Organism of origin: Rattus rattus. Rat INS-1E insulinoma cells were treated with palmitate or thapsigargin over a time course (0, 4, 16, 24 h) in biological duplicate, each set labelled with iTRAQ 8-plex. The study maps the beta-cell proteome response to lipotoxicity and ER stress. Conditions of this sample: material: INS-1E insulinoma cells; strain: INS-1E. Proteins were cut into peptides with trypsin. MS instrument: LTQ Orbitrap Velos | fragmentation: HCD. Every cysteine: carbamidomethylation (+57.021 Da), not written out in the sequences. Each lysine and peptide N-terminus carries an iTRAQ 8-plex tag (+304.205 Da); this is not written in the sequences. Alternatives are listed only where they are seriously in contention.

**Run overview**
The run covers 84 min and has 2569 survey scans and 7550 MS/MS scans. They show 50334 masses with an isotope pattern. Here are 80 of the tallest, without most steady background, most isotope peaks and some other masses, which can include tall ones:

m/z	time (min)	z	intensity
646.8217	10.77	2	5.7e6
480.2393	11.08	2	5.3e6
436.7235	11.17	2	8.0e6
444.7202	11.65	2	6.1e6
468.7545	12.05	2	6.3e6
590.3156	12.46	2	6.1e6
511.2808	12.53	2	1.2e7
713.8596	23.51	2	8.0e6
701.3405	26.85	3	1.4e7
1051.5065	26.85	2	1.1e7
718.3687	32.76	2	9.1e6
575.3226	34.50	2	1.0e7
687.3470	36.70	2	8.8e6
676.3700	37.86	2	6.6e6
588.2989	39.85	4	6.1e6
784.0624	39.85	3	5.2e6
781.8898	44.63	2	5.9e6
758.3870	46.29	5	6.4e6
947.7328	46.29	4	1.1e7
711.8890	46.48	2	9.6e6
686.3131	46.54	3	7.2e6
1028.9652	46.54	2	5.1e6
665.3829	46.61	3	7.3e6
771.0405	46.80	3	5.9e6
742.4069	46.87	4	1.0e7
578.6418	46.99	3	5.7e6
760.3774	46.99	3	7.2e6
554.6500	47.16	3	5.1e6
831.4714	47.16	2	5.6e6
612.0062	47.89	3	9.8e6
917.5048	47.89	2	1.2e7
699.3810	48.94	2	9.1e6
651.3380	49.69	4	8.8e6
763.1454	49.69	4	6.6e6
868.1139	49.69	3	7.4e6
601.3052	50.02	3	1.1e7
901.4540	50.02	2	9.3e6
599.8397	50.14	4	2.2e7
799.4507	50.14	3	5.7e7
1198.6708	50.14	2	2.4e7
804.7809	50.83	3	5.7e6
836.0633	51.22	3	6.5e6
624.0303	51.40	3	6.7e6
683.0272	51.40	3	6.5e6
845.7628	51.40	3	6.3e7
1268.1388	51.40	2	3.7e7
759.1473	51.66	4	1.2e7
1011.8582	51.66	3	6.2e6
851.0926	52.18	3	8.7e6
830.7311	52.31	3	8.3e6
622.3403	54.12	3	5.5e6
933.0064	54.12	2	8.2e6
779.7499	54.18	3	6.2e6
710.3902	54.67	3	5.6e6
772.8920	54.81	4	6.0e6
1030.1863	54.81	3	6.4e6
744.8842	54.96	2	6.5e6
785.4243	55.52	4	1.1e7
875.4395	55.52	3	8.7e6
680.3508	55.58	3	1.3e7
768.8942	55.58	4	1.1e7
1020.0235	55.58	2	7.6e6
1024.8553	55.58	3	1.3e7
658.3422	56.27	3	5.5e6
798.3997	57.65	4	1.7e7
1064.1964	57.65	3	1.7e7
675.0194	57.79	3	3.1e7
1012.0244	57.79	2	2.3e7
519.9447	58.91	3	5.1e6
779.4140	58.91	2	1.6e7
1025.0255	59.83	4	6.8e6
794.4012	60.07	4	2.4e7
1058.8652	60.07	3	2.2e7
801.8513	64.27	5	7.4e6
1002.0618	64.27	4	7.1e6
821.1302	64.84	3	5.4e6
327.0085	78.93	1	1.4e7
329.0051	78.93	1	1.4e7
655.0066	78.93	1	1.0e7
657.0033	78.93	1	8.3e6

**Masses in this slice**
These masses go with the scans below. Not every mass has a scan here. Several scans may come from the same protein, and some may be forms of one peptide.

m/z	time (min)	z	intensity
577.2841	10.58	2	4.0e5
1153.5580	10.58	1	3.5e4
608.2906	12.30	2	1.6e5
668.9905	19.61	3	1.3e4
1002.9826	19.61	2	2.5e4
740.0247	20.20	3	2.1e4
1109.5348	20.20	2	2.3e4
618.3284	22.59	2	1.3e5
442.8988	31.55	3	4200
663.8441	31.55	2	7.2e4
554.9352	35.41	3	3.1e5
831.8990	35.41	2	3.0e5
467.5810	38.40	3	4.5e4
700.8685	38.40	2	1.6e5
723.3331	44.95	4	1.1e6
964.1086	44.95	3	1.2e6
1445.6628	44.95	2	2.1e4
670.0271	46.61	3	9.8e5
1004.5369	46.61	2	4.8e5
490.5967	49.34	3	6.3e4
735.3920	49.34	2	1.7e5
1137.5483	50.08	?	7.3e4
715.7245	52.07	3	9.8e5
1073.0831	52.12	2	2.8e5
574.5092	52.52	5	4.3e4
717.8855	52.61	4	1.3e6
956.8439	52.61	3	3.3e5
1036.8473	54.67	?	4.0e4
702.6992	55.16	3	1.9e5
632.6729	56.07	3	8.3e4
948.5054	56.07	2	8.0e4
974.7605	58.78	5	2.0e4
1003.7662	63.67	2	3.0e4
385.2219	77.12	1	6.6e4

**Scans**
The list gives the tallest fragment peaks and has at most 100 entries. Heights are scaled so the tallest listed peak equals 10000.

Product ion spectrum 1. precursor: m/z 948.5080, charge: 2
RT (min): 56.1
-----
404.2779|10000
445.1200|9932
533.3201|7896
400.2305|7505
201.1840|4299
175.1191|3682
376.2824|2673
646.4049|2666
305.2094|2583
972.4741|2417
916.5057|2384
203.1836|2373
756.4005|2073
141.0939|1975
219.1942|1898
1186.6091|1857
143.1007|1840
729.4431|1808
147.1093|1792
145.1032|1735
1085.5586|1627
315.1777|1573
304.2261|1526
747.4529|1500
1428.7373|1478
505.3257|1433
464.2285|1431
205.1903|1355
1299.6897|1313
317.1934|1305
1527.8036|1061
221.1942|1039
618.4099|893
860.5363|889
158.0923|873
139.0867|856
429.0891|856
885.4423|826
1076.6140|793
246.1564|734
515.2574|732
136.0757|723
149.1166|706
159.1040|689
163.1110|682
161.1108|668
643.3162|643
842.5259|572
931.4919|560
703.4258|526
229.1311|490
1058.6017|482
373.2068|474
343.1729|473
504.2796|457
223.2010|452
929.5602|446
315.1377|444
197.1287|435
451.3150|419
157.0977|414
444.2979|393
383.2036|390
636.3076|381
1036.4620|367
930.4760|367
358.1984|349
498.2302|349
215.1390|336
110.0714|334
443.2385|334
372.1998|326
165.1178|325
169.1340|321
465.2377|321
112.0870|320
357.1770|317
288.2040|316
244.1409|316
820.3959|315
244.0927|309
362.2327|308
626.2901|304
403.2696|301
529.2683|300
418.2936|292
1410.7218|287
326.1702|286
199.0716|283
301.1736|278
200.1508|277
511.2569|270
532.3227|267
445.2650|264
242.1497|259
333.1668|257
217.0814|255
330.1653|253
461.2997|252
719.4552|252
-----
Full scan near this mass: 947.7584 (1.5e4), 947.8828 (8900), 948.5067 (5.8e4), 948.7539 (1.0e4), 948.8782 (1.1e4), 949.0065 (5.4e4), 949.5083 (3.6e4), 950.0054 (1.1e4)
Fragment annotation:
  175.12 y1
  246.16 y2
  317.19 y3
  464.23 y4
  820.40 y7
  1036.46 y9
  404.28 b1
  533.32 b2
  646.40 b3
  747.45 b4
  860.54 b5
  1076.61 b7
  158.09 y1-NH3
  229.13 y2-NH3
  400.23 y4-CH4SO
  515.26 y5-CH4SO
  643.32 y6-CH4SO
  756.40 y7-CH4SO
  885.44 y8-CH4SO
  972.47 y9-CH4SO
  1085.56 y10-CH4SO
  1186.61 y11-CH4SO
  1299.69 y12-CH4SO
  1428.74 y13-CH4SO
  729.44 b4-H2O
  842.53 b5-H2O
  929.56 b6-H2O
  1058.60 b7-H2O
  376.28 a1
  505.33 a2
  618.41 a3
  719.46 a4
  916.51 precursor-CH4SO++
  330.17 int. LSE
  357.18 int. LQD
  112.09 imm(R-NH3)
  305.21 whole tag
  465.24 y4 isotope
Match: VELTLSELQDM(ox)AAR 0.99
Source protein: Protein phosphatase 1, regulatory subunit 13B (Ppp1r13b, A0ABK0LM46, Rattus norvegicus)

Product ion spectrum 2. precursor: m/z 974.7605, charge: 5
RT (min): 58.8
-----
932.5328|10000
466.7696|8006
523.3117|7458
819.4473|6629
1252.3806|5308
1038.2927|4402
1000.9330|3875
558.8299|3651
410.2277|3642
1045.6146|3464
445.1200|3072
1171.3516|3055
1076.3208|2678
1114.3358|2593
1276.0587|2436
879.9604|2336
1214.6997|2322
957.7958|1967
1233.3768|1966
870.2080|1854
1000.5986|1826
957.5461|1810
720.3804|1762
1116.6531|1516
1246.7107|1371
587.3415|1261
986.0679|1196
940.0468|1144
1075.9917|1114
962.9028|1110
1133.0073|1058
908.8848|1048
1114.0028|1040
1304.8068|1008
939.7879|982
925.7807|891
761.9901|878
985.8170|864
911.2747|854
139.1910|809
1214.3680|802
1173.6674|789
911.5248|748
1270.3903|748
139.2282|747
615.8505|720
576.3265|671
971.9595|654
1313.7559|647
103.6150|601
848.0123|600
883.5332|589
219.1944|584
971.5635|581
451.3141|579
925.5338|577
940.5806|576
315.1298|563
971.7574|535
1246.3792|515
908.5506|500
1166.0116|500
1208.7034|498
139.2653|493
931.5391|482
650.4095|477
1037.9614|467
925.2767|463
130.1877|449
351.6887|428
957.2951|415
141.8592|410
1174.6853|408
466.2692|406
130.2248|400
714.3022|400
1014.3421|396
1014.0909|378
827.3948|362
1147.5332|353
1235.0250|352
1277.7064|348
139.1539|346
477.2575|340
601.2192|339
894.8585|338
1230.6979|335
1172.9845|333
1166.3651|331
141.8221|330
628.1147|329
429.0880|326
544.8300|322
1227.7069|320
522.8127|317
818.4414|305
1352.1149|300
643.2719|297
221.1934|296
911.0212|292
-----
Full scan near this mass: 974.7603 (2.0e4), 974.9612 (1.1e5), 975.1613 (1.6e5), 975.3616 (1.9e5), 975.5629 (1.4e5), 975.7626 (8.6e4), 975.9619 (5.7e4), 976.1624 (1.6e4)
Fragment annotation:
  451.31 y1
  650.41 y3
  761.99 y8++
  848.01 y10++
  883.53 y11++
  1304.81 y16++
  870.21 y16+++
  908.55 y17+++
  962.90 y18+++
  1000.60 y19+++
  1038.29 y20+++
  1075.99 y21+++
  1114.00 y22+++
  1133.01 y23+++
  477.26 b2
  576.33 b3
  720.38 b5
  819.45 b6
  932.53 b7
  1045.61 b8
  1116.65 b9
  1173.67 b10
  1230.70 b11
  315.13 int. AGGE
  908.88 y17+++ isotope
  1000.93 y19+++ isotope
  1076.32 y21+++ isotope
  1114.34 y22+++ isotope
  1174.69 b10 isotope
Match: GDVSGVLIAGGENGNIILYDPSKIIAGDKEVVIAQK 0.99
Source protein: Protein transport protein Sec31A (Sec31a, Q9Z2Q1, Rattus norvegicus)

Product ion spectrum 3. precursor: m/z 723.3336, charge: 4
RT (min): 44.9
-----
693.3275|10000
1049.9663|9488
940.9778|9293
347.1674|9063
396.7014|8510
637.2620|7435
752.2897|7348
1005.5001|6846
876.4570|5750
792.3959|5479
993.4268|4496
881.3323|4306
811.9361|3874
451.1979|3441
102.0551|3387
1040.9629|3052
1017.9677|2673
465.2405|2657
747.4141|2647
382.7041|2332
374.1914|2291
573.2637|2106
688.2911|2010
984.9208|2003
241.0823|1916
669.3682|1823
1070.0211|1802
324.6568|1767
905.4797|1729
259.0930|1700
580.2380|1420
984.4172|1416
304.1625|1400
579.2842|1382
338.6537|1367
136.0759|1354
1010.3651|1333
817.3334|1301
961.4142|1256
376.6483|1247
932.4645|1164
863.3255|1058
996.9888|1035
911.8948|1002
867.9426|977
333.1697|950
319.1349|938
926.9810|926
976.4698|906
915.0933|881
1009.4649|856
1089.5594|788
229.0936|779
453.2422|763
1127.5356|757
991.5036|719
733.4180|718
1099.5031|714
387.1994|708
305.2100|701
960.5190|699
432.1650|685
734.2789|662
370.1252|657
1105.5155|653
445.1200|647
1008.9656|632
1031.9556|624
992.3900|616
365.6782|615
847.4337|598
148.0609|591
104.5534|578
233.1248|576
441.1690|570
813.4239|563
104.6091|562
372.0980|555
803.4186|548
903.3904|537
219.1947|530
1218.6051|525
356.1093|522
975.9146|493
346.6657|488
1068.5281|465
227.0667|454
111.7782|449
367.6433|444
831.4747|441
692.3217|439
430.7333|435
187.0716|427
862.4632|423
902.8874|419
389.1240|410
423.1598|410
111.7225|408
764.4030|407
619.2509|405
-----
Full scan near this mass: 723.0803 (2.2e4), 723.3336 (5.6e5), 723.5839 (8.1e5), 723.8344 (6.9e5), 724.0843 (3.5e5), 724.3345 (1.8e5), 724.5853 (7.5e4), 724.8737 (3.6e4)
Fragment annotation:
  148.06 y1
  304.16 y2
  451.20 y3
  580.24 y4
  637.26 y5
  319.13 y5++
  752.29 y6
  376.65 y6++
  881.33 y7
  441.17 y7++
  1010.37 y8
  911.89 y15++
  993.43 y16++
  1049.97 y17++
  1099.50 y18++
  465.24 b1
  579.28 b2
  693.33 b3
  792.40 b4
  905.48 b5
  669.37 b8++
  747.41 b10++
  811.94 b11++
  876.46 b12++
  940.98 b13++
  1005.50 b14++
  1070.02 b15++
  1127.54 b16++
  915.09 b20+++
  387.20 y3-CH4SO
  573.26 y5-CH4SO
  619.25 y5-H2O
  688.29 y6-CH4SO
  734.28 y6-H2O
  367.64 y6-H2O++
  817.33 y7-CH4SO
  863.33 y7-H2O
  432.17 y7-H2O++
  902.89 y15-H2O++
  961.41 y16-CH4SO++
  984.42 y16-H2O++
  1017.97 y17-CH4SO++
  1040.96 y17-H2O++
  803.42 b11-NH3++
  867.94 b12-NH3++
  932.46 b13-NH3++
  996.99 b14-NH3++
  764.40 a4
  187.07 int. GE
  229.09 int. NN
  241.08 int. EE-H2O
  259.09 int. EE
  102.06 imm(E)
  136.08 imm(Y)
  305.21 whole tag
  903.39 y15-H2O++ isotope
  984.92 y16-H2O++ isotope
Match: CNNVLYIRGVEEEEEDGEM(ox)RE 0.99
Source protein: Small nuclear ribonucleoprotein F (Snrpf, A6IFZ1, Rattus norvegicus)

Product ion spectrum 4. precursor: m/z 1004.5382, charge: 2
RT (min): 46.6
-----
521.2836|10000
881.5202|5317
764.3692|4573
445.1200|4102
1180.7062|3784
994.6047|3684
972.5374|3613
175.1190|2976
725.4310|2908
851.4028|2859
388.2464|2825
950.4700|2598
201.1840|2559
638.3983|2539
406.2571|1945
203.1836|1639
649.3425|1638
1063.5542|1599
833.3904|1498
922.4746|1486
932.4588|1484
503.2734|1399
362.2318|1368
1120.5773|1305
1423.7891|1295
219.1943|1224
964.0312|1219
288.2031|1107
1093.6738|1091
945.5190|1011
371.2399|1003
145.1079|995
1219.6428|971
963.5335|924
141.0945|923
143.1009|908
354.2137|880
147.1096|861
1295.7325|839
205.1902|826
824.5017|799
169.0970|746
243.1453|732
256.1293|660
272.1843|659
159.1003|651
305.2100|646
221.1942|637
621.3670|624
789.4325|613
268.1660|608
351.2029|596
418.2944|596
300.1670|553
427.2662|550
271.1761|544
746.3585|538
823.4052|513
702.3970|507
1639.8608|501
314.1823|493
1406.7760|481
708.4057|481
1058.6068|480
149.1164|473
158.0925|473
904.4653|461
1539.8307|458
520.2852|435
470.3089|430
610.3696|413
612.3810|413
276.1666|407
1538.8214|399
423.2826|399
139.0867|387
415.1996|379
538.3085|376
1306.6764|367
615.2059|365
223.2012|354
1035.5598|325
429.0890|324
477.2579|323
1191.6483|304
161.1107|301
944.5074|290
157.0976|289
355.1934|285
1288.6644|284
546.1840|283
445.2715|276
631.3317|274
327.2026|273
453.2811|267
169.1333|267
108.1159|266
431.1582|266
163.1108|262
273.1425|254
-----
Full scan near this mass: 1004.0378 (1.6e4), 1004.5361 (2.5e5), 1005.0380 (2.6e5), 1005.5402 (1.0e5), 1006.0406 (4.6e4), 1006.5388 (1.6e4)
Fragment annotation:
  175.12 y1
  288.20 y2
  702.40 y6
  789.43 y7
  945.52 y9
  1058.61 y10
  406.26 b1
  521.28 b2
  649.34 b3
  764.37 b4
  851.40 b5
  950.47 b6
  1063.55 b7
  1120.58 b8
  1219.64 b9
  1306.68 b10
  158.09 y1-NH3
  271.18 y2-NH3
  371.24 y3-CH4SO
  470.31 y4-CH4SO
  638.40 y6-CH4SO
  725.43 y7-CH4SO
  824.50 y8-CH4SO
  881.52 y9-CH4SO
  994.60 y10-CH4SO
  1093.67 y11-CH4SO
  1180.71 y12-CH4SO
  1295.73 y13-CH4SO
  1423.79 y14-CH4SO
  1538.82 y15-CH4SO
  503.27 b2-H2O
  631.33 b3-H2O
  746.36 b4-H2O
  833.39 b5-H2O
  932.46 b6-H2O
  1288.66 b10-H2O
  823.41 a5
  922.47 a6
  1035.56 a7
  1191.65 a9
  972.54 precursor-CH4SO++
  256.13 int. SPA
  268.17 int. PAV
  355.19 int. VSPA
  415.20 int. PAVM(ox)
  305.21 whole tag
  1539.83 y15-CH4SO isotope
Match: TDQDSVIGVSPAVM(ox)IR 0.99
Source protein: MAP kinase-activating death domain protein (Madd, O08873, Rattus norvegicus)

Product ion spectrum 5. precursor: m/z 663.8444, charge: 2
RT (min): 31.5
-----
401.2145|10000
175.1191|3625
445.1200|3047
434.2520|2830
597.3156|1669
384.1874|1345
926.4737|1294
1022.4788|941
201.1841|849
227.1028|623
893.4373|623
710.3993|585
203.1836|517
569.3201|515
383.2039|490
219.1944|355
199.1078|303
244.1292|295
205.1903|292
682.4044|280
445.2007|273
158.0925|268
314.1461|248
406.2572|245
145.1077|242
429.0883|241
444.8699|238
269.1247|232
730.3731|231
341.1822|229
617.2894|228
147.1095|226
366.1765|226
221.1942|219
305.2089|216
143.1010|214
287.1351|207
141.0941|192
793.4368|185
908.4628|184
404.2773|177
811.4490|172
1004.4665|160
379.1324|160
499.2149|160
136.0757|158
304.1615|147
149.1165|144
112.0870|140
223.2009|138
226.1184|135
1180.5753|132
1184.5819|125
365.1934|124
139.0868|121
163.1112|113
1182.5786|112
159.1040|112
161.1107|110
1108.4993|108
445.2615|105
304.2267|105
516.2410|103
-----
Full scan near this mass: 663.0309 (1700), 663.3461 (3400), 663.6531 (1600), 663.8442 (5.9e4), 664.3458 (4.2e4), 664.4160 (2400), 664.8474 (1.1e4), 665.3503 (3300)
Fragment annotation:
  175.12 y1
  304.16 y2
  401.21 y3
  516.24 y4
  617.29 y5
  730.37 y6
  893.44 y7
  434.25 b1
  597.32 b2
  710.40 b3
  811.45 b4
  926.47 b5
  158.09 y1-NH3
  287.14 y2-NH3
  383.20 y3-H2O
  384.19 y3-NH3
  499.21 y4-NH3
  793.44 b4-H2O
  908.46 b5-H2O
  406.26 a1
  569.32 a2
  682.40 a3
  199.11 int. PE-CO
  227.10 int. PE
  112.09 imm(R-NH3)
  136.08 imm(Y)
  305.21 whole tag
Match: EYITDPER 0.99
Source protein: Deoxyhypusine hydroxylase (Dohh, Q5PPJ4, Rattus norvegicus)

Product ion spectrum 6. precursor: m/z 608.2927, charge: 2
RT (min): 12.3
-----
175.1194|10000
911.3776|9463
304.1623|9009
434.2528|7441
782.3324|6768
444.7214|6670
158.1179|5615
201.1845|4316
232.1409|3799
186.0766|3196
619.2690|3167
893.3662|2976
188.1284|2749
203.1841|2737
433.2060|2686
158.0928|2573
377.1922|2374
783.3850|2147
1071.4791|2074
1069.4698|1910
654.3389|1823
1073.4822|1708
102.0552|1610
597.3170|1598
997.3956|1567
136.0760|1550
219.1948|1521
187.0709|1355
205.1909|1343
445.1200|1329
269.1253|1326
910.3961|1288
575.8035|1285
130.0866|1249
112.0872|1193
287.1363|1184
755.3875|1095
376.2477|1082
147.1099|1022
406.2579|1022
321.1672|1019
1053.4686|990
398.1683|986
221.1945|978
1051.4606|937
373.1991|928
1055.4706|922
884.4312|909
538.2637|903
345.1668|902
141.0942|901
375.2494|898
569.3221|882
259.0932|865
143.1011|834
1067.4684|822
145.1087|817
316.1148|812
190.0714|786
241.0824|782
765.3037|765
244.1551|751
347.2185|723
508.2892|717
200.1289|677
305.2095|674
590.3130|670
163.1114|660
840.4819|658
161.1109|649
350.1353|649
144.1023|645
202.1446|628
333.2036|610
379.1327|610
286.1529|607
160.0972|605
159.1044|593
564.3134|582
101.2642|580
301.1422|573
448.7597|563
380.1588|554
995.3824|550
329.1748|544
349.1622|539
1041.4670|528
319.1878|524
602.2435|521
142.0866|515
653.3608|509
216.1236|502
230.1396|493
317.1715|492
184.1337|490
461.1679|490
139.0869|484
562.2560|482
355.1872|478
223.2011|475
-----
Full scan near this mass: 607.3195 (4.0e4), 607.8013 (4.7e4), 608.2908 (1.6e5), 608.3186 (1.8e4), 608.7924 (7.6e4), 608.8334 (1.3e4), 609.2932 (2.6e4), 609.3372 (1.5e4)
Fragment annotation:
  175.12 y1
  304.16 y2
  433.21 y3
  619.27 y5
  782.33 y6
  434.25 b1
  597.32 b2
  654.34 b3
  783.39 b4
  1041.47 b6
  158.09 y1-NH3
  286.15 y2-H2O
  287.14 y2-NH3
  602.24 y5-NH3
  765.30 y6-NH3
  406.26 a1
  569.32 a2
  755.39 a4
  316.11 int. GEE
  350.14 int. YGE
  102.06 imm(E)
  112.09 imm(R-NH3)
  136.08 imm(Y)
  305.21 whole tag
Match: EYGEEER 0.99
Source protein: DnaJ homolog subfamily C member 25 (Dnajc25, Q5BJW9, Rattus norvegicus)

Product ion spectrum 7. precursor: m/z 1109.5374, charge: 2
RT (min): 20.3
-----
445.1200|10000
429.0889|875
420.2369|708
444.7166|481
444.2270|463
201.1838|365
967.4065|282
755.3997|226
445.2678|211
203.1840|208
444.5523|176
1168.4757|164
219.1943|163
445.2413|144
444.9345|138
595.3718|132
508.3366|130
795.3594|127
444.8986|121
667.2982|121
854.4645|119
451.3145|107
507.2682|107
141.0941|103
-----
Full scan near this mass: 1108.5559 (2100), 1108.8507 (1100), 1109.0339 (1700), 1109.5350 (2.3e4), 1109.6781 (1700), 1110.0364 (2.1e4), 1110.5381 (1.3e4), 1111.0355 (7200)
Fragment annotation:
  451.31 y1
  508.34 y2
  595.37 y3
  755.40 y4
  854.46 y5
  420.24 b1
  507.27 b2
  667.30 b3
  795.36 b4
  967.41 b6
  1168.48 b9
Match: DSCQGDSGGPVVCSGK 0.90
Source protein: Serine protease 1 (PRSS1, P00760, Bos taurus), a common contaminant

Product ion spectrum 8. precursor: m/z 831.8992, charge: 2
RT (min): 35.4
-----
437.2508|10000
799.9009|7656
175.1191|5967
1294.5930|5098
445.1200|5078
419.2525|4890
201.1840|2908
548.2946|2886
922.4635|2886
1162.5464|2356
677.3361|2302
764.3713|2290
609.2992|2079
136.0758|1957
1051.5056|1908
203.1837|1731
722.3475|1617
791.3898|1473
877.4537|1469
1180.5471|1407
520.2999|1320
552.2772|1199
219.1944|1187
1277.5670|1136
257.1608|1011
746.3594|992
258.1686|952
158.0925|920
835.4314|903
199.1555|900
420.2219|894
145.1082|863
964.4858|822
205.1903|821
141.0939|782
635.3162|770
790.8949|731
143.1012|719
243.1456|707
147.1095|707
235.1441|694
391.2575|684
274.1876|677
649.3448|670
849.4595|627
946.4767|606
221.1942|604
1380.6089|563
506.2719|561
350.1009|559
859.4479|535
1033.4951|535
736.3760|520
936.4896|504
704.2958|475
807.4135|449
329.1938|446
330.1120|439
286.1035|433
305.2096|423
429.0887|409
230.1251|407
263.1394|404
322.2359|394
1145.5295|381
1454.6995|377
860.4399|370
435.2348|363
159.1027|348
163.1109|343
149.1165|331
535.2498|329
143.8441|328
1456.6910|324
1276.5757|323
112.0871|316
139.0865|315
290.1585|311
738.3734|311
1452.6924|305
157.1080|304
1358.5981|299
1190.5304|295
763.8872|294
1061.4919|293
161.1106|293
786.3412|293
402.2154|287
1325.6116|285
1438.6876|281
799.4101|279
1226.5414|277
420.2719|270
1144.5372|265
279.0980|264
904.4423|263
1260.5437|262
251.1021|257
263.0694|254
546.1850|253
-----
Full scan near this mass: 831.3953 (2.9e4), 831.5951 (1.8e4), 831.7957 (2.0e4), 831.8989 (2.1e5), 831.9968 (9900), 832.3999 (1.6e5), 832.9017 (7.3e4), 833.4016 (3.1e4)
Fragment annotation:
  175.12 y1
  274.19 y2
  437.25 y3
  552.28 y4
  786.34 y6
  419.25 b1
  548.29 b2
  677.34 b3
  764.37 b4
  877.45 b5
  964.49 b6
  1226.54 b8
  157.11 y1-H2O
  158.09 y1-NH3
  257.16 y2-NH3
  420.22 y3-NH3
  535.25 y4-NH3
  635.32 y5-CH4SO
  722.35 y6-CH4SO
  835.43 y7-CH4SO
  922.46 y8-CH4SO
  1051.51 y9-CH4SO
  1180.55 y10-CH4SO
  746.36 b4-H2O
  859.45 b5-H2O
  860.44 b5-NH3
  946.48 b6-H2O
  1162.55 b8-CH4SO
  1325.61 b9-CH4SO
  391.26 a1
  520.30 a2
  649.34 a3
  736.38 a4
  849.46 a5
  936.49 a6
  799.90 precursor-CH4SO++
  350.10 int. SM(ox)D
  112.09 imm(R-NH3)
  136.08 imm(Y)
  305.21 whole tag
Match: NEESLSM(ox)DYVR 0.99
Source protein: Vacuolar protein sorting 13 homolog A (Vps13a, A0A8I5ZVN0, Rattus norvegicus)

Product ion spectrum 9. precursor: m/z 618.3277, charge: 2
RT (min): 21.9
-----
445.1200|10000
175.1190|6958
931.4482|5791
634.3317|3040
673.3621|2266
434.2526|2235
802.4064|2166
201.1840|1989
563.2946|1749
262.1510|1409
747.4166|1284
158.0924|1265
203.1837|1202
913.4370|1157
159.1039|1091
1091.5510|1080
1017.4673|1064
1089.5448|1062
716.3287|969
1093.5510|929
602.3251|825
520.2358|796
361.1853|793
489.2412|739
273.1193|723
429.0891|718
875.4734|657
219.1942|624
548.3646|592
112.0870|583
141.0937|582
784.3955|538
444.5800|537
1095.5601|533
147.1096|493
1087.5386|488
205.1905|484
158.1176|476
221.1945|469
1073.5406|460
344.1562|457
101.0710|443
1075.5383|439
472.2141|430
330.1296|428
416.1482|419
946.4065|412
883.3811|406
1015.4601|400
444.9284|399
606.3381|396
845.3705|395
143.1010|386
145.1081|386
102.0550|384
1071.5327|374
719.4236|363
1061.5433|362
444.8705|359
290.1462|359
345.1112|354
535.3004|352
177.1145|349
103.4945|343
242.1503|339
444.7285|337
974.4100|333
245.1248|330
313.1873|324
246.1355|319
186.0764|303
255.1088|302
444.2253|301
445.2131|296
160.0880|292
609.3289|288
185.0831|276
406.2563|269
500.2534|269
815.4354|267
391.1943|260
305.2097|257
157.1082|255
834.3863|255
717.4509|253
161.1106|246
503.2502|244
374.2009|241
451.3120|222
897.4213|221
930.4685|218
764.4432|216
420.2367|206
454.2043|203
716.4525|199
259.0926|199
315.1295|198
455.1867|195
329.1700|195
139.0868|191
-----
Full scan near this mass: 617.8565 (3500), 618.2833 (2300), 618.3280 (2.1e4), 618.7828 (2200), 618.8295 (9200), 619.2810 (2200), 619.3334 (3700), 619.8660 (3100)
Fragment annotation:
  175.12 y1
  290.15 y2
  361.19 y3
  489.24 y4
  245.12 y4++
  602.33 y5
  673.36 y6
  802.41 y7
  434.25 b1
  563.29 b2
  634.33 b3
  747.42 b4
  875.47 b5
  1061.54 b7
  157.11 y1-H2O
  158.09 y1-NH3
  273.12 y2-NH3
  344.16 y3-NH3
  472.21 y4-NH3
  784.40 y7-H2O
  406.26 a1
  535.30 a2
  606.34 a3
  719.42 a4
  609.33 precursor-H2O++
  313.19 int. ALQ
  315.13 int. QAD
  101.07 imm(Q)
  102.06 imm(E)
  112.09 imm(R-NH3)
  305.21 whole tag
Match: EEALQADR 0.99
Source protein: E3 ubiquitin-protein ligase UBR4 (Ubr4, Q2TL32, Rattus norvegicus)

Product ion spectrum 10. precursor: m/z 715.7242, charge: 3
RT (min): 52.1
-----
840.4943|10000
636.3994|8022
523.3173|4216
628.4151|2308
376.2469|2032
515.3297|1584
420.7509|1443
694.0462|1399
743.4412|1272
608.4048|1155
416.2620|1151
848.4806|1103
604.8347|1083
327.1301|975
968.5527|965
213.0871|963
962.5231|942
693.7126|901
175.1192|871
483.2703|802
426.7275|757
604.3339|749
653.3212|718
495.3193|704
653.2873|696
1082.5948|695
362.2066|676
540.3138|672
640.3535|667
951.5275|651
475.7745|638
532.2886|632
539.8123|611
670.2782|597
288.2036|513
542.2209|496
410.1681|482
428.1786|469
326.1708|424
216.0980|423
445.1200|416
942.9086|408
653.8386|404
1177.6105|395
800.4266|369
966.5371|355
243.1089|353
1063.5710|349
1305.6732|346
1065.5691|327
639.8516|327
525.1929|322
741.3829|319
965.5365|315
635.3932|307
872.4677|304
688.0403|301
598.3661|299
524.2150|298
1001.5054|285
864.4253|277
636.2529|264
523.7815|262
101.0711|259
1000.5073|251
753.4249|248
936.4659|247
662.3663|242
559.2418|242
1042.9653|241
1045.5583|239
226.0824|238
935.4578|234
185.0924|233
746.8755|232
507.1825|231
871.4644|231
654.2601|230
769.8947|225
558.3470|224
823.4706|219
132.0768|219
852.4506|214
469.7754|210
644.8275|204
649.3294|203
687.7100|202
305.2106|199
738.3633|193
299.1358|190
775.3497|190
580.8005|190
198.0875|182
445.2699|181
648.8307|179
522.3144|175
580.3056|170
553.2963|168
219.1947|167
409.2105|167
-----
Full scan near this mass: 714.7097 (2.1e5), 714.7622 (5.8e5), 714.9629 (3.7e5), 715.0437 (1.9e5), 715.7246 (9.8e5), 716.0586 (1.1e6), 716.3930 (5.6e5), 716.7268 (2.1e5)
Fragment annotation:
  175.12 y1
  288.20 y2
  416.26 y3
  515.33 y4
  628.42 y5
  743.44 y6
  840.49 y7
  420.75 y7++
  968.55 y8
  1082.59 y9
  376.25 b1
  523.32 b2
  636.40 b3
  848.48 b5
  962.52 b6
  1063.57 b7
  1177.61 b8
  1305.67 b9
  823.47 y7-NH3
  951.53 y8-NH3
  475.77 y8-H2O++
  1065.57 y9-NH3
  746.88 y13-NH3++
  1045.56 b7-H2O
  495.32 a2
  608.40 a3
  185.09 int. PD-CO
  198.09 int. NT-H2O
  213.09 int. PD
  216.10 int. NT
  243.11 int. NQ
  326.17 int. LPD
  327.13 int. PDN
  428.18 int. PDNT
  542.22 int. PDNTN
  553.30 int. PDIVQ
  670.28 int. PDNTNQ
  101.07 imm(Q)
  305.21 whole tag
Match: AFLPDNTNQPDIVQLR 0.99
Source protein: Protein transport protein Sec31A (Sec31a, Q9Z2Q1, Rattus norvegicus)

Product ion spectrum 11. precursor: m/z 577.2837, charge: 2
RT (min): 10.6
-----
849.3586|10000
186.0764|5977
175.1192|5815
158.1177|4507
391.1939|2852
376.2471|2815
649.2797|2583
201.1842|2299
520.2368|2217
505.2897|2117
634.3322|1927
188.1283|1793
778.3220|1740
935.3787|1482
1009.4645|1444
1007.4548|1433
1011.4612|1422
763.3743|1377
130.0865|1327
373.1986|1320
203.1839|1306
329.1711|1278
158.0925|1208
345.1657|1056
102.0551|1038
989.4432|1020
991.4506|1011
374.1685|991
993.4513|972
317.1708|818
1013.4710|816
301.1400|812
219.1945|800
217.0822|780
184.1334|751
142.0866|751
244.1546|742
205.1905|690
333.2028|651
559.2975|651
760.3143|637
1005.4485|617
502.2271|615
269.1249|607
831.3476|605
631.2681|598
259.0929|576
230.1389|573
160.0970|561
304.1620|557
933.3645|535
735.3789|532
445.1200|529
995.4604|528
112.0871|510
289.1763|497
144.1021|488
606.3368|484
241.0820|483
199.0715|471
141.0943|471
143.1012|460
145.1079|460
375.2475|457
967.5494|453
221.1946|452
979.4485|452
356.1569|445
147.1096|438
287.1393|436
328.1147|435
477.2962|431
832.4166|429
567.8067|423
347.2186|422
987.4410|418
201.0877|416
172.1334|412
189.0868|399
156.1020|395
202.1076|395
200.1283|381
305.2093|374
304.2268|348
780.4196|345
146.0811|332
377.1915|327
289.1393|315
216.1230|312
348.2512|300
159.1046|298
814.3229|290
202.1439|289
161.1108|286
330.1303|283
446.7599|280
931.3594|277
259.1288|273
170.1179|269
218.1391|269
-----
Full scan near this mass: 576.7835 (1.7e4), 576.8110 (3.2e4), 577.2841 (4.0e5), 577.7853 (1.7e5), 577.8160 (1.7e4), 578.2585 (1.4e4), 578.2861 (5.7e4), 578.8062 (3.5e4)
Fragment annotation:
  175.12 y1
  304.16 y2
  391.19 y3
  520.24 y4
  649.28 y5
  778.32 y6
  376.25 b1
  505.29 b2
  634.33 b3
  763.37 b4
  979.45 b6
  158.09 y1-NH3
  374.17 y3-NH3
  502.23 y4-H2O
  631.27 y5-H2O
  760.31 y6-H2O
  348.25 a1
  477.30 a2
  606.34 a3
  735.38 a4
  102.06 imm(E)
  112.09 imm(R-NH3)
  305.21 whole tag
Match: AEEESER 0.99
Source protein: Asparagine synthetase [glutamine-hydrolyzing] (Asns, P49088, Rattus norvegicus)

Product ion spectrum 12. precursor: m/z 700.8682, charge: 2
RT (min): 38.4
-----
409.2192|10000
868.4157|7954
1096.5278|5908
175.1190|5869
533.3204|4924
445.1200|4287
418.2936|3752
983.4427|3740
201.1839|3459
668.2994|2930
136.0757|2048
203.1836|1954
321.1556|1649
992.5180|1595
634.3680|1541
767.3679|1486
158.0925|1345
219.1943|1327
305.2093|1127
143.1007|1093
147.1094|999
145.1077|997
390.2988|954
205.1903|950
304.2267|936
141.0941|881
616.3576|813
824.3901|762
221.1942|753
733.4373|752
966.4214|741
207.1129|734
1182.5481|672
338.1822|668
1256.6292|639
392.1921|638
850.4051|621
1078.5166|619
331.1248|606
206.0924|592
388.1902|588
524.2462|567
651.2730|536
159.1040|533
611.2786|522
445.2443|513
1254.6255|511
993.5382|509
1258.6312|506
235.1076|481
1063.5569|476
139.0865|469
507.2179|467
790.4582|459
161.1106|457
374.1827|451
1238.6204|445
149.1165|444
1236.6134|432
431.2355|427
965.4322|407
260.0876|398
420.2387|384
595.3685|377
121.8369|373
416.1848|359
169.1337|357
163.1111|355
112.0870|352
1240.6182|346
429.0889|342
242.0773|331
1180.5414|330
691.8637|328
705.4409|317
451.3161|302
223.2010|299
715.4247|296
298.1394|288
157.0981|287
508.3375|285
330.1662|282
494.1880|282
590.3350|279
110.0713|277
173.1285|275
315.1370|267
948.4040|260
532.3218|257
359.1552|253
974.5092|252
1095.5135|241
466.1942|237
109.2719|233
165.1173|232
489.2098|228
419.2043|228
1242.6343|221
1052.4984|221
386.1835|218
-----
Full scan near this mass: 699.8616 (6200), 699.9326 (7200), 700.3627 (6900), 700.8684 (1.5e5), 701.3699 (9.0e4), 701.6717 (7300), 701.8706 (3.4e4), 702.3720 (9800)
Fragment annotation:
  175.12 y1
  338.18 y2
  409.22 y3
  524.25 y4
  611.28 y5
  668.30 y6
  767.37 y7
  868.42 y8
  983.44 y9
  418.29 b1
  533.32 b2
  634.37 b3
  733.44 b4
  790.46 b5
  992.52 b7
  1063.56 b8
  158.09 y1-NH3
  321.16 y2-NH3
  392.19 y3-NH3
  507.22 y4-NH3
  651.27 y6-NH3
  850.41 y8-H2O
  965.43 y9-H2O
  966.42 y9-NH3
  616.36 b3-H2O
  715.42 b4-H2O
  974.51 b7-H2O
  390.30 a1
  705.44 a4
  691.86 precursor-H2O++
  157.10 int. VG
  207.11 int. AY-CO
  235.11 int. AY
  242.08 int. GSD-H2O
  260.09 int. GSD
  331.12 int. GSDA
  359.16 int. VGSD
  112.09 imm(R-NH3)
  136.08 imm(Y)
  305.21 whole tag
  993.54 b7 isotope
Match: LDTVGSDAYR 0.99
Source protein: Prostaglandin F2 receptor negative regulator (Ptgfrn, Q62786, Rattus norvegicus)

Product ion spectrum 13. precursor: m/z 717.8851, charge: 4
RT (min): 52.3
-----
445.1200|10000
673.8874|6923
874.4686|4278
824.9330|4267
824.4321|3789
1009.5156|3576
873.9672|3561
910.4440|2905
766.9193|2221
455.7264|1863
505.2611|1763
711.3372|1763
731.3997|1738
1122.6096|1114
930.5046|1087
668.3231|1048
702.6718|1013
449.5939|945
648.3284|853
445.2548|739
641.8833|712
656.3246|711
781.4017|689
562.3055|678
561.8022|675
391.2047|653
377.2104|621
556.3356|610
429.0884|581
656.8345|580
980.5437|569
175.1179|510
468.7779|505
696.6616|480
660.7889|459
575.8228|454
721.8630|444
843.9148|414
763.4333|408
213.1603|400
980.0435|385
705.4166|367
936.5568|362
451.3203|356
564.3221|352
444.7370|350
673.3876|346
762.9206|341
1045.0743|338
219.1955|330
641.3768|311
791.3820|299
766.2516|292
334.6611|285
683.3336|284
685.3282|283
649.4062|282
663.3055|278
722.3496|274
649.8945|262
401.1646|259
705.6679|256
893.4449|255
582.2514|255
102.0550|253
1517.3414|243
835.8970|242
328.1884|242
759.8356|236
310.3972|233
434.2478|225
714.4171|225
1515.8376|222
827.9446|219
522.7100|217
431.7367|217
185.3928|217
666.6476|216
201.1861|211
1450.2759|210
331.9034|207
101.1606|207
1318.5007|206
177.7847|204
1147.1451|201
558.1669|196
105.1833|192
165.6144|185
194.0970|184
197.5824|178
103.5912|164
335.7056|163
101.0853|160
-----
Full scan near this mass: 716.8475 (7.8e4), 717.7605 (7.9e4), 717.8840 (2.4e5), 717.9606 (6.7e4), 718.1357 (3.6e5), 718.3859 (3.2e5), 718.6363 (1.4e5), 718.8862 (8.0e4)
Fragment annotation:
  175.12 y1
  936.56 y5
  468.78 y5++
  575.82 y7++
  673.89 y9++
  449.59 y9+++
  731.40 y10++
  766.92 y11++
  824.43 y12++
  873.97 y13++
  930.50 y14++
  980.04 y15++
  668.32 b3
  781.40 b4
  910.44 b5
  1009.52 b6
  1122.61 b7
  213.16 int. VL
  328.19 int. LVD
  401.16 int. VDAD
  102.06 imm(E)
  824.93 y12++ isotope
  874.47 y13++ isotope
  980.54 y15++ isotope
Match: SM(ox)EIEVLVDADPVVDNSQKR 0.99
Source protein: Cytosolic acyl coenzyme A thioester hydrolase (Acot7, Q64559, Rattus norvegicus)

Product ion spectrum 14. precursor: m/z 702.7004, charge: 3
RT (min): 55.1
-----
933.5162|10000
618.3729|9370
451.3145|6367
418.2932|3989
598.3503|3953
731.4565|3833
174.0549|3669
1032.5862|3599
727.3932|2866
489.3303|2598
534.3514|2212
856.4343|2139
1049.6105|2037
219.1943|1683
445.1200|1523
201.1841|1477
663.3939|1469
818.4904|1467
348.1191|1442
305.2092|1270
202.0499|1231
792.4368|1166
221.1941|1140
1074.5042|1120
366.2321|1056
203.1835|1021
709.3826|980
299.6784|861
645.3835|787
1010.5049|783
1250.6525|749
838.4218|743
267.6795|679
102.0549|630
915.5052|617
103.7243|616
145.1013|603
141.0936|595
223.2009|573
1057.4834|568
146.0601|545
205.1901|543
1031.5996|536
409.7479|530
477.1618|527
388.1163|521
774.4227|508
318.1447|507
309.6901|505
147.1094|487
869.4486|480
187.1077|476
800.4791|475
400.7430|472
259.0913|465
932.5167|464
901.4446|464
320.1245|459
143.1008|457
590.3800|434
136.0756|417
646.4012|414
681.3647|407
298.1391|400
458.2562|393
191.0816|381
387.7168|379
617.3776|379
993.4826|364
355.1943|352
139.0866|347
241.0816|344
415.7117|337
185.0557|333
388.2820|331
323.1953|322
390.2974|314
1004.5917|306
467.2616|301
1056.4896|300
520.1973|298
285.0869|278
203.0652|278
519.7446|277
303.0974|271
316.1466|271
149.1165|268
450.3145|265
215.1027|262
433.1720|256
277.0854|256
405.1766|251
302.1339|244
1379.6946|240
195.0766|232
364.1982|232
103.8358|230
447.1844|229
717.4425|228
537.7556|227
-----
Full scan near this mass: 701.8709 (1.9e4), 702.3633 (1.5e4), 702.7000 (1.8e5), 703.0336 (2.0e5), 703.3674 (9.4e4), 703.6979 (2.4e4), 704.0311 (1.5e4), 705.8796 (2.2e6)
Fragment annotation:
  451.31 y1
  598.35 y2
  299.68 y2++
  727.39 y3
  364.20 y3++
  856.43 y4
  1074.50 y5
  537.76 y5++
  418.29 b1
  489.33 b2
  618.37 b3
  731.46 b4
  818.49 b5
  933.52 b6
  1032.59 b7
  1250.65 b8
  1379.69 b9
  534.35 y2-CH4SO
  267.68 y2-CH4SO++
  663.39 y3-CH4SO
  709.38 y3-H2O
  355.19 y3-H2O++
  792.44 y4-CH4SO
  838.42 y4-H2O
  1010.50 y5-CH4SO
  1056.49 y5-H2O
  1057.48 y5-NH3
  800.48 b5-H2O
  915.51 b6-H2O
  390.30 a1
  590.38 a3
  1004.59 a7
  681.36 precursor-CH4SO+++
  185.06 int. SD-H2O
  187.11 int. DV-CO
  203.07 int. SD
  215.10 int. DV
  241.08 int. EE-H2O
  259.09 int. EE
  277.09 int. EM(ox)
  298.14 int. ISD-H2O
  302.13 int. SDV
  316.15 int. ISD
  318.14 int. VW(diox)
  320.12 int. W(diox)E-CO
  348.12 int. W(diox)E
  433.17 int. DVW(diox)
  447.18 int. VW(diox)E
  477.16 int. W(diox)EE
  520.20 int. SDVW(diox)
  102.05 imm(E)
  305.21 whole tag
Match: LAEISDVW(diox)EEM(ox)K 0.90
Source protein: Spectrin beta chain (Sptbn1, A6JQC5, Rattus norvegicus)

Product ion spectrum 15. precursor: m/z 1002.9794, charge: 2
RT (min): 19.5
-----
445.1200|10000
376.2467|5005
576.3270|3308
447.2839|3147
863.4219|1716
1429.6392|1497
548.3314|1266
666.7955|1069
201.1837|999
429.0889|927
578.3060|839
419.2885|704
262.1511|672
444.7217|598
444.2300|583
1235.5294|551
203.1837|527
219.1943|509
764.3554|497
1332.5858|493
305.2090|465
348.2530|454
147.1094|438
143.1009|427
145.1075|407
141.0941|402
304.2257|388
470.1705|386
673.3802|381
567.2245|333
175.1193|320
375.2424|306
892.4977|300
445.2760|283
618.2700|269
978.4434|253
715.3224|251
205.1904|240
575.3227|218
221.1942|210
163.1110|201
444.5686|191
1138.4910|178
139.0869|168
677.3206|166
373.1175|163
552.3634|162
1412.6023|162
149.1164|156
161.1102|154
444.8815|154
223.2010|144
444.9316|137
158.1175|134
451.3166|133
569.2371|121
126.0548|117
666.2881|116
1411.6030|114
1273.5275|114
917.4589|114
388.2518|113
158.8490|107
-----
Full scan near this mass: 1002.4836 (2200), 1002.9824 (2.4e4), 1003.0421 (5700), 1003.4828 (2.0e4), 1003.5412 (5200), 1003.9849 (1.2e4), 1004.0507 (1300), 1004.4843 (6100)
Fragment annotation:
  175.12 y1
  262.15 y2
  677.32 y6
  764.36 y7
  863.42 y8
  978.44 y9
  1138.49 y10
  1235.53 y11
  618.27 y11++
  1332.59 y12
  666.80 y12++
  715.32 y13++
  376.25 b1
  447.28 b2
  576.33 b3
  673.38 b4
  1412.60 y13-NH3
  348.25 a1
  419.29 a2
  548.33 a3
  373.12 int. PCD
  470.17 int. PPCD
  567.22 int. PPPCD
  569.24 int. PPCDV
  666.29 int. PPPCDV
  305.21 whole tag
Match: AAEPPPCDVSTGQESR 0.99
Source protein: Transmembrane 7 superfamily member 3 (Tm7sf3, Q5FVF4, Rattus norvegicus)

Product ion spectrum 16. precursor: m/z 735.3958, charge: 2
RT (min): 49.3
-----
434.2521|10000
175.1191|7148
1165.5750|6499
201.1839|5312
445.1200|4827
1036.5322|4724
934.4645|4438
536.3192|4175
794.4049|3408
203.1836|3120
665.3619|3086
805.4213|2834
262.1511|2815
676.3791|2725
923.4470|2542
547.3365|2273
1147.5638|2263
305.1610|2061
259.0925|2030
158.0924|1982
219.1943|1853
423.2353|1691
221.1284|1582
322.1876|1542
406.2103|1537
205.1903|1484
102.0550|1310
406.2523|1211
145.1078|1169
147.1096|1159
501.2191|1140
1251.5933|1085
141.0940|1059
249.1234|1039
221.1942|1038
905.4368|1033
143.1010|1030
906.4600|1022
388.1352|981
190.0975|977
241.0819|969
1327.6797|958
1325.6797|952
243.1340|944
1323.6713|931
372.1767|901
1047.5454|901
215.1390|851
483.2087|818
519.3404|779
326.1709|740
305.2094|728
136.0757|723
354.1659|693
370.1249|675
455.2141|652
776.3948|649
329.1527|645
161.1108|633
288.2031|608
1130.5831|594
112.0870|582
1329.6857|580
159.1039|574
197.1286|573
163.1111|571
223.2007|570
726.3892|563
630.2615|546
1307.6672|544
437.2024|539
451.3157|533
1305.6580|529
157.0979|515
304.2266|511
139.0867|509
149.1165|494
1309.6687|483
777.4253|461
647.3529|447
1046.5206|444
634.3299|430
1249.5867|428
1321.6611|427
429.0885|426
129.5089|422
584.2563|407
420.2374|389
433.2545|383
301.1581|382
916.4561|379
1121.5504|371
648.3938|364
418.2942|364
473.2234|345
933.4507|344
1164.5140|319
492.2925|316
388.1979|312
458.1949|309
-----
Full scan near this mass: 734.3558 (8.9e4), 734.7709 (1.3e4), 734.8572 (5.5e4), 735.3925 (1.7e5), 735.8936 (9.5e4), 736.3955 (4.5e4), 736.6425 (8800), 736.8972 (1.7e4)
Fragment annotation:
  175.12 y1
  322.19 y2
  423.24 y3
  536.32 y4
  665.36 y5
  794.40 y6
  923.45 y7
  1036.53 y8
  434.25 b1
  547.34 b2
  676.38 b3
  805.42 b4
  934.46 b5
  1047.55 b6
  158.09 y1-NH3
  305.16 y2-NH3
  406.21 y3-NH3
  647.35 y5-H2O
  776.39 y6-H2O
  905.44 y7-H2O
  916.46 b5-H2O
  1130.58 b7-H2O
  519.34 a2
  777.43 a4
  906.46 a5
  726.39 precursor-H2O++
  197.13 int. IT-H2O
  215.14 int. IT
  221.13 int. TF-CO
  241.08 int. EE-H2O
  243.13 int. LE
  249.12 int. TF
  259.09 int. EE
  354.17 int. LEE-H2O
  370.12 int. EEE-H2O
  372.18 int. LEE
  388.14 int. EEE
  473.22 int. EEIT
  501.22 int. LEEE
  102.06 imm(E)
  112.09 imm(R-NH3)
  305.21 whole tag
Match: ELEEEITFR 0.90
Source protein: Rho-associated protein kinase 2 (Rock2, Q62868, Rattus norvegicus)

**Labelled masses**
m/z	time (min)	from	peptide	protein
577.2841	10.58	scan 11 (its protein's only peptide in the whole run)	AEEESER	Asns (rests on one peptide)
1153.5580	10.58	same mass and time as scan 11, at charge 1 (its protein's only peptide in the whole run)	AEEESER	Asns (rests on one peptide)
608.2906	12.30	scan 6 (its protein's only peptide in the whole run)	EYGEEER	Dnajc25 (rests on one peptide)
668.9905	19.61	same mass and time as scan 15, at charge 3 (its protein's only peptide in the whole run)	AAEPPPCDVSTGQESR	Tm7sf3 (rests on one peptide)
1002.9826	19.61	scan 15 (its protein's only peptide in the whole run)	AAEPPPCDVSTGQESR	Tm7sf3 (rests on one peptide)
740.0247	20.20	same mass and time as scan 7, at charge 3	DSCQGDSGGPVVCSGK	PRSS1 of Bos taurus, a contaminant
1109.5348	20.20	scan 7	DSCQGDSGGPVVCSGK	PRSS1 of Bos taurus, a contaminant
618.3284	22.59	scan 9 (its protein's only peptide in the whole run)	EEALQADR	Ubr4 (rests on one peptide)
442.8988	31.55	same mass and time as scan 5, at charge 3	EYITDPER	Dohh
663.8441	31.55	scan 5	EYITDPER	Dohh
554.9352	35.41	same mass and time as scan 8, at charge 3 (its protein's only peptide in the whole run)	NEESLSM(ox)DYVR	Vps13a (rests on one peptide)
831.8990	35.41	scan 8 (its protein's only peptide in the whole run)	NEESLSM(ox)DYVR	Vps13a (rests on one peptide)
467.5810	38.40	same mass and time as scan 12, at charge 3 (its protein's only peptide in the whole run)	LDTVGSDAYR	Ptgfrn (rests on one peptide)
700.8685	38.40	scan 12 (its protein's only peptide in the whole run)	LDTVGSDAYR	Ptgfrn (rests on one peptide)
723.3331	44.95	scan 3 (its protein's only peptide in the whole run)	CNNVLYIRGVEEEEEDGEM(ox)RE	Snrpf (rests on one peptide)
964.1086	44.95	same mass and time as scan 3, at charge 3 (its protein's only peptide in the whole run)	CNNVLYIRGVEEEEEDGEM(ox)RE	Snrpf (rests on one peptide)
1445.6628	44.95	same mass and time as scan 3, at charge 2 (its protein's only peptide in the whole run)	CNNVLYIRGVEEEEEDGEM(ox)RE	Snrpf (rests on one peptide)
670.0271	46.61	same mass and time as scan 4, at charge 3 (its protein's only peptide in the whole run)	TDQDSVIGVSPAVM(ox)IR	Madd (rests on one peptide)
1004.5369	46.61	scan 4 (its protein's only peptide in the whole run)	TDQDSVIGVSPAVM(ox)IR	Madd (rests on one peptide)
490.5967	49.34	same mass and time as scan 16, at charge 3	ELEEEITFR	Rock2
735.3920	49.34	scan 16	ELEEEITFR	Rock2
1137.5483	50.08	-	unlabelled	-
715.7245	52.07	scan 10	AFLPDNTNQPDIVQLR	Sec31a
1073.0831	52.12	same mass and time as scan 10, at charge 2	AFLPDNTNQPDIVQLR	Sec31a
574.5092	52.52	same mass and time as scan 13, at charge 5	SM(ox)EIEVLVDADPVVDNSQKR	Acot7
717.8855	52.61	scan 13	SM(ox)EIEVLVDADPVVDNSQKR	Acot7
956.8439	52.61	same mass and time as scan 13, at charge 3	SM(ox)EIEVLVDADPVVDNSQKR	Acot7
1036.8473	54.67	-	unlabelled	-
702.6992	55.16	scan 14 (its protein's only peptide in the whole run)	LAEISDVW(diox)EEM(ox)K	Sptbn1 (rests on one peptide)
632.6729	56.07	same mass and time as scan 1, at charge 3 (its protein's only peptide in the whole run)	VELTLSELQDM(ox)AAR	Ppp1r13b (rests on one peptide)
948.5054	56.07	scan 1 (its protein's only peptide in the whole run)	VELTLSELQDM(ox)AAR	Ppp1r13b (rests on one peptide)
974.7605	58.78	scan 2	GDVSGVLIAGGENGNIILYDPSKIIAGDKEVVIAQK	Sec31a
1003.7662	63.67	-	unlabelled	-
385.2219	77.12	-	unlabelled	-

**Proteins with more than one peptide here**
- Scans 2 and 10: 2 peptides of Protein transport protein Sec31A (Sec31a, Q9Z2Q1, Rattus norvegicus). These scans cover residues 83-118 and 768-783 of its 1249 residues.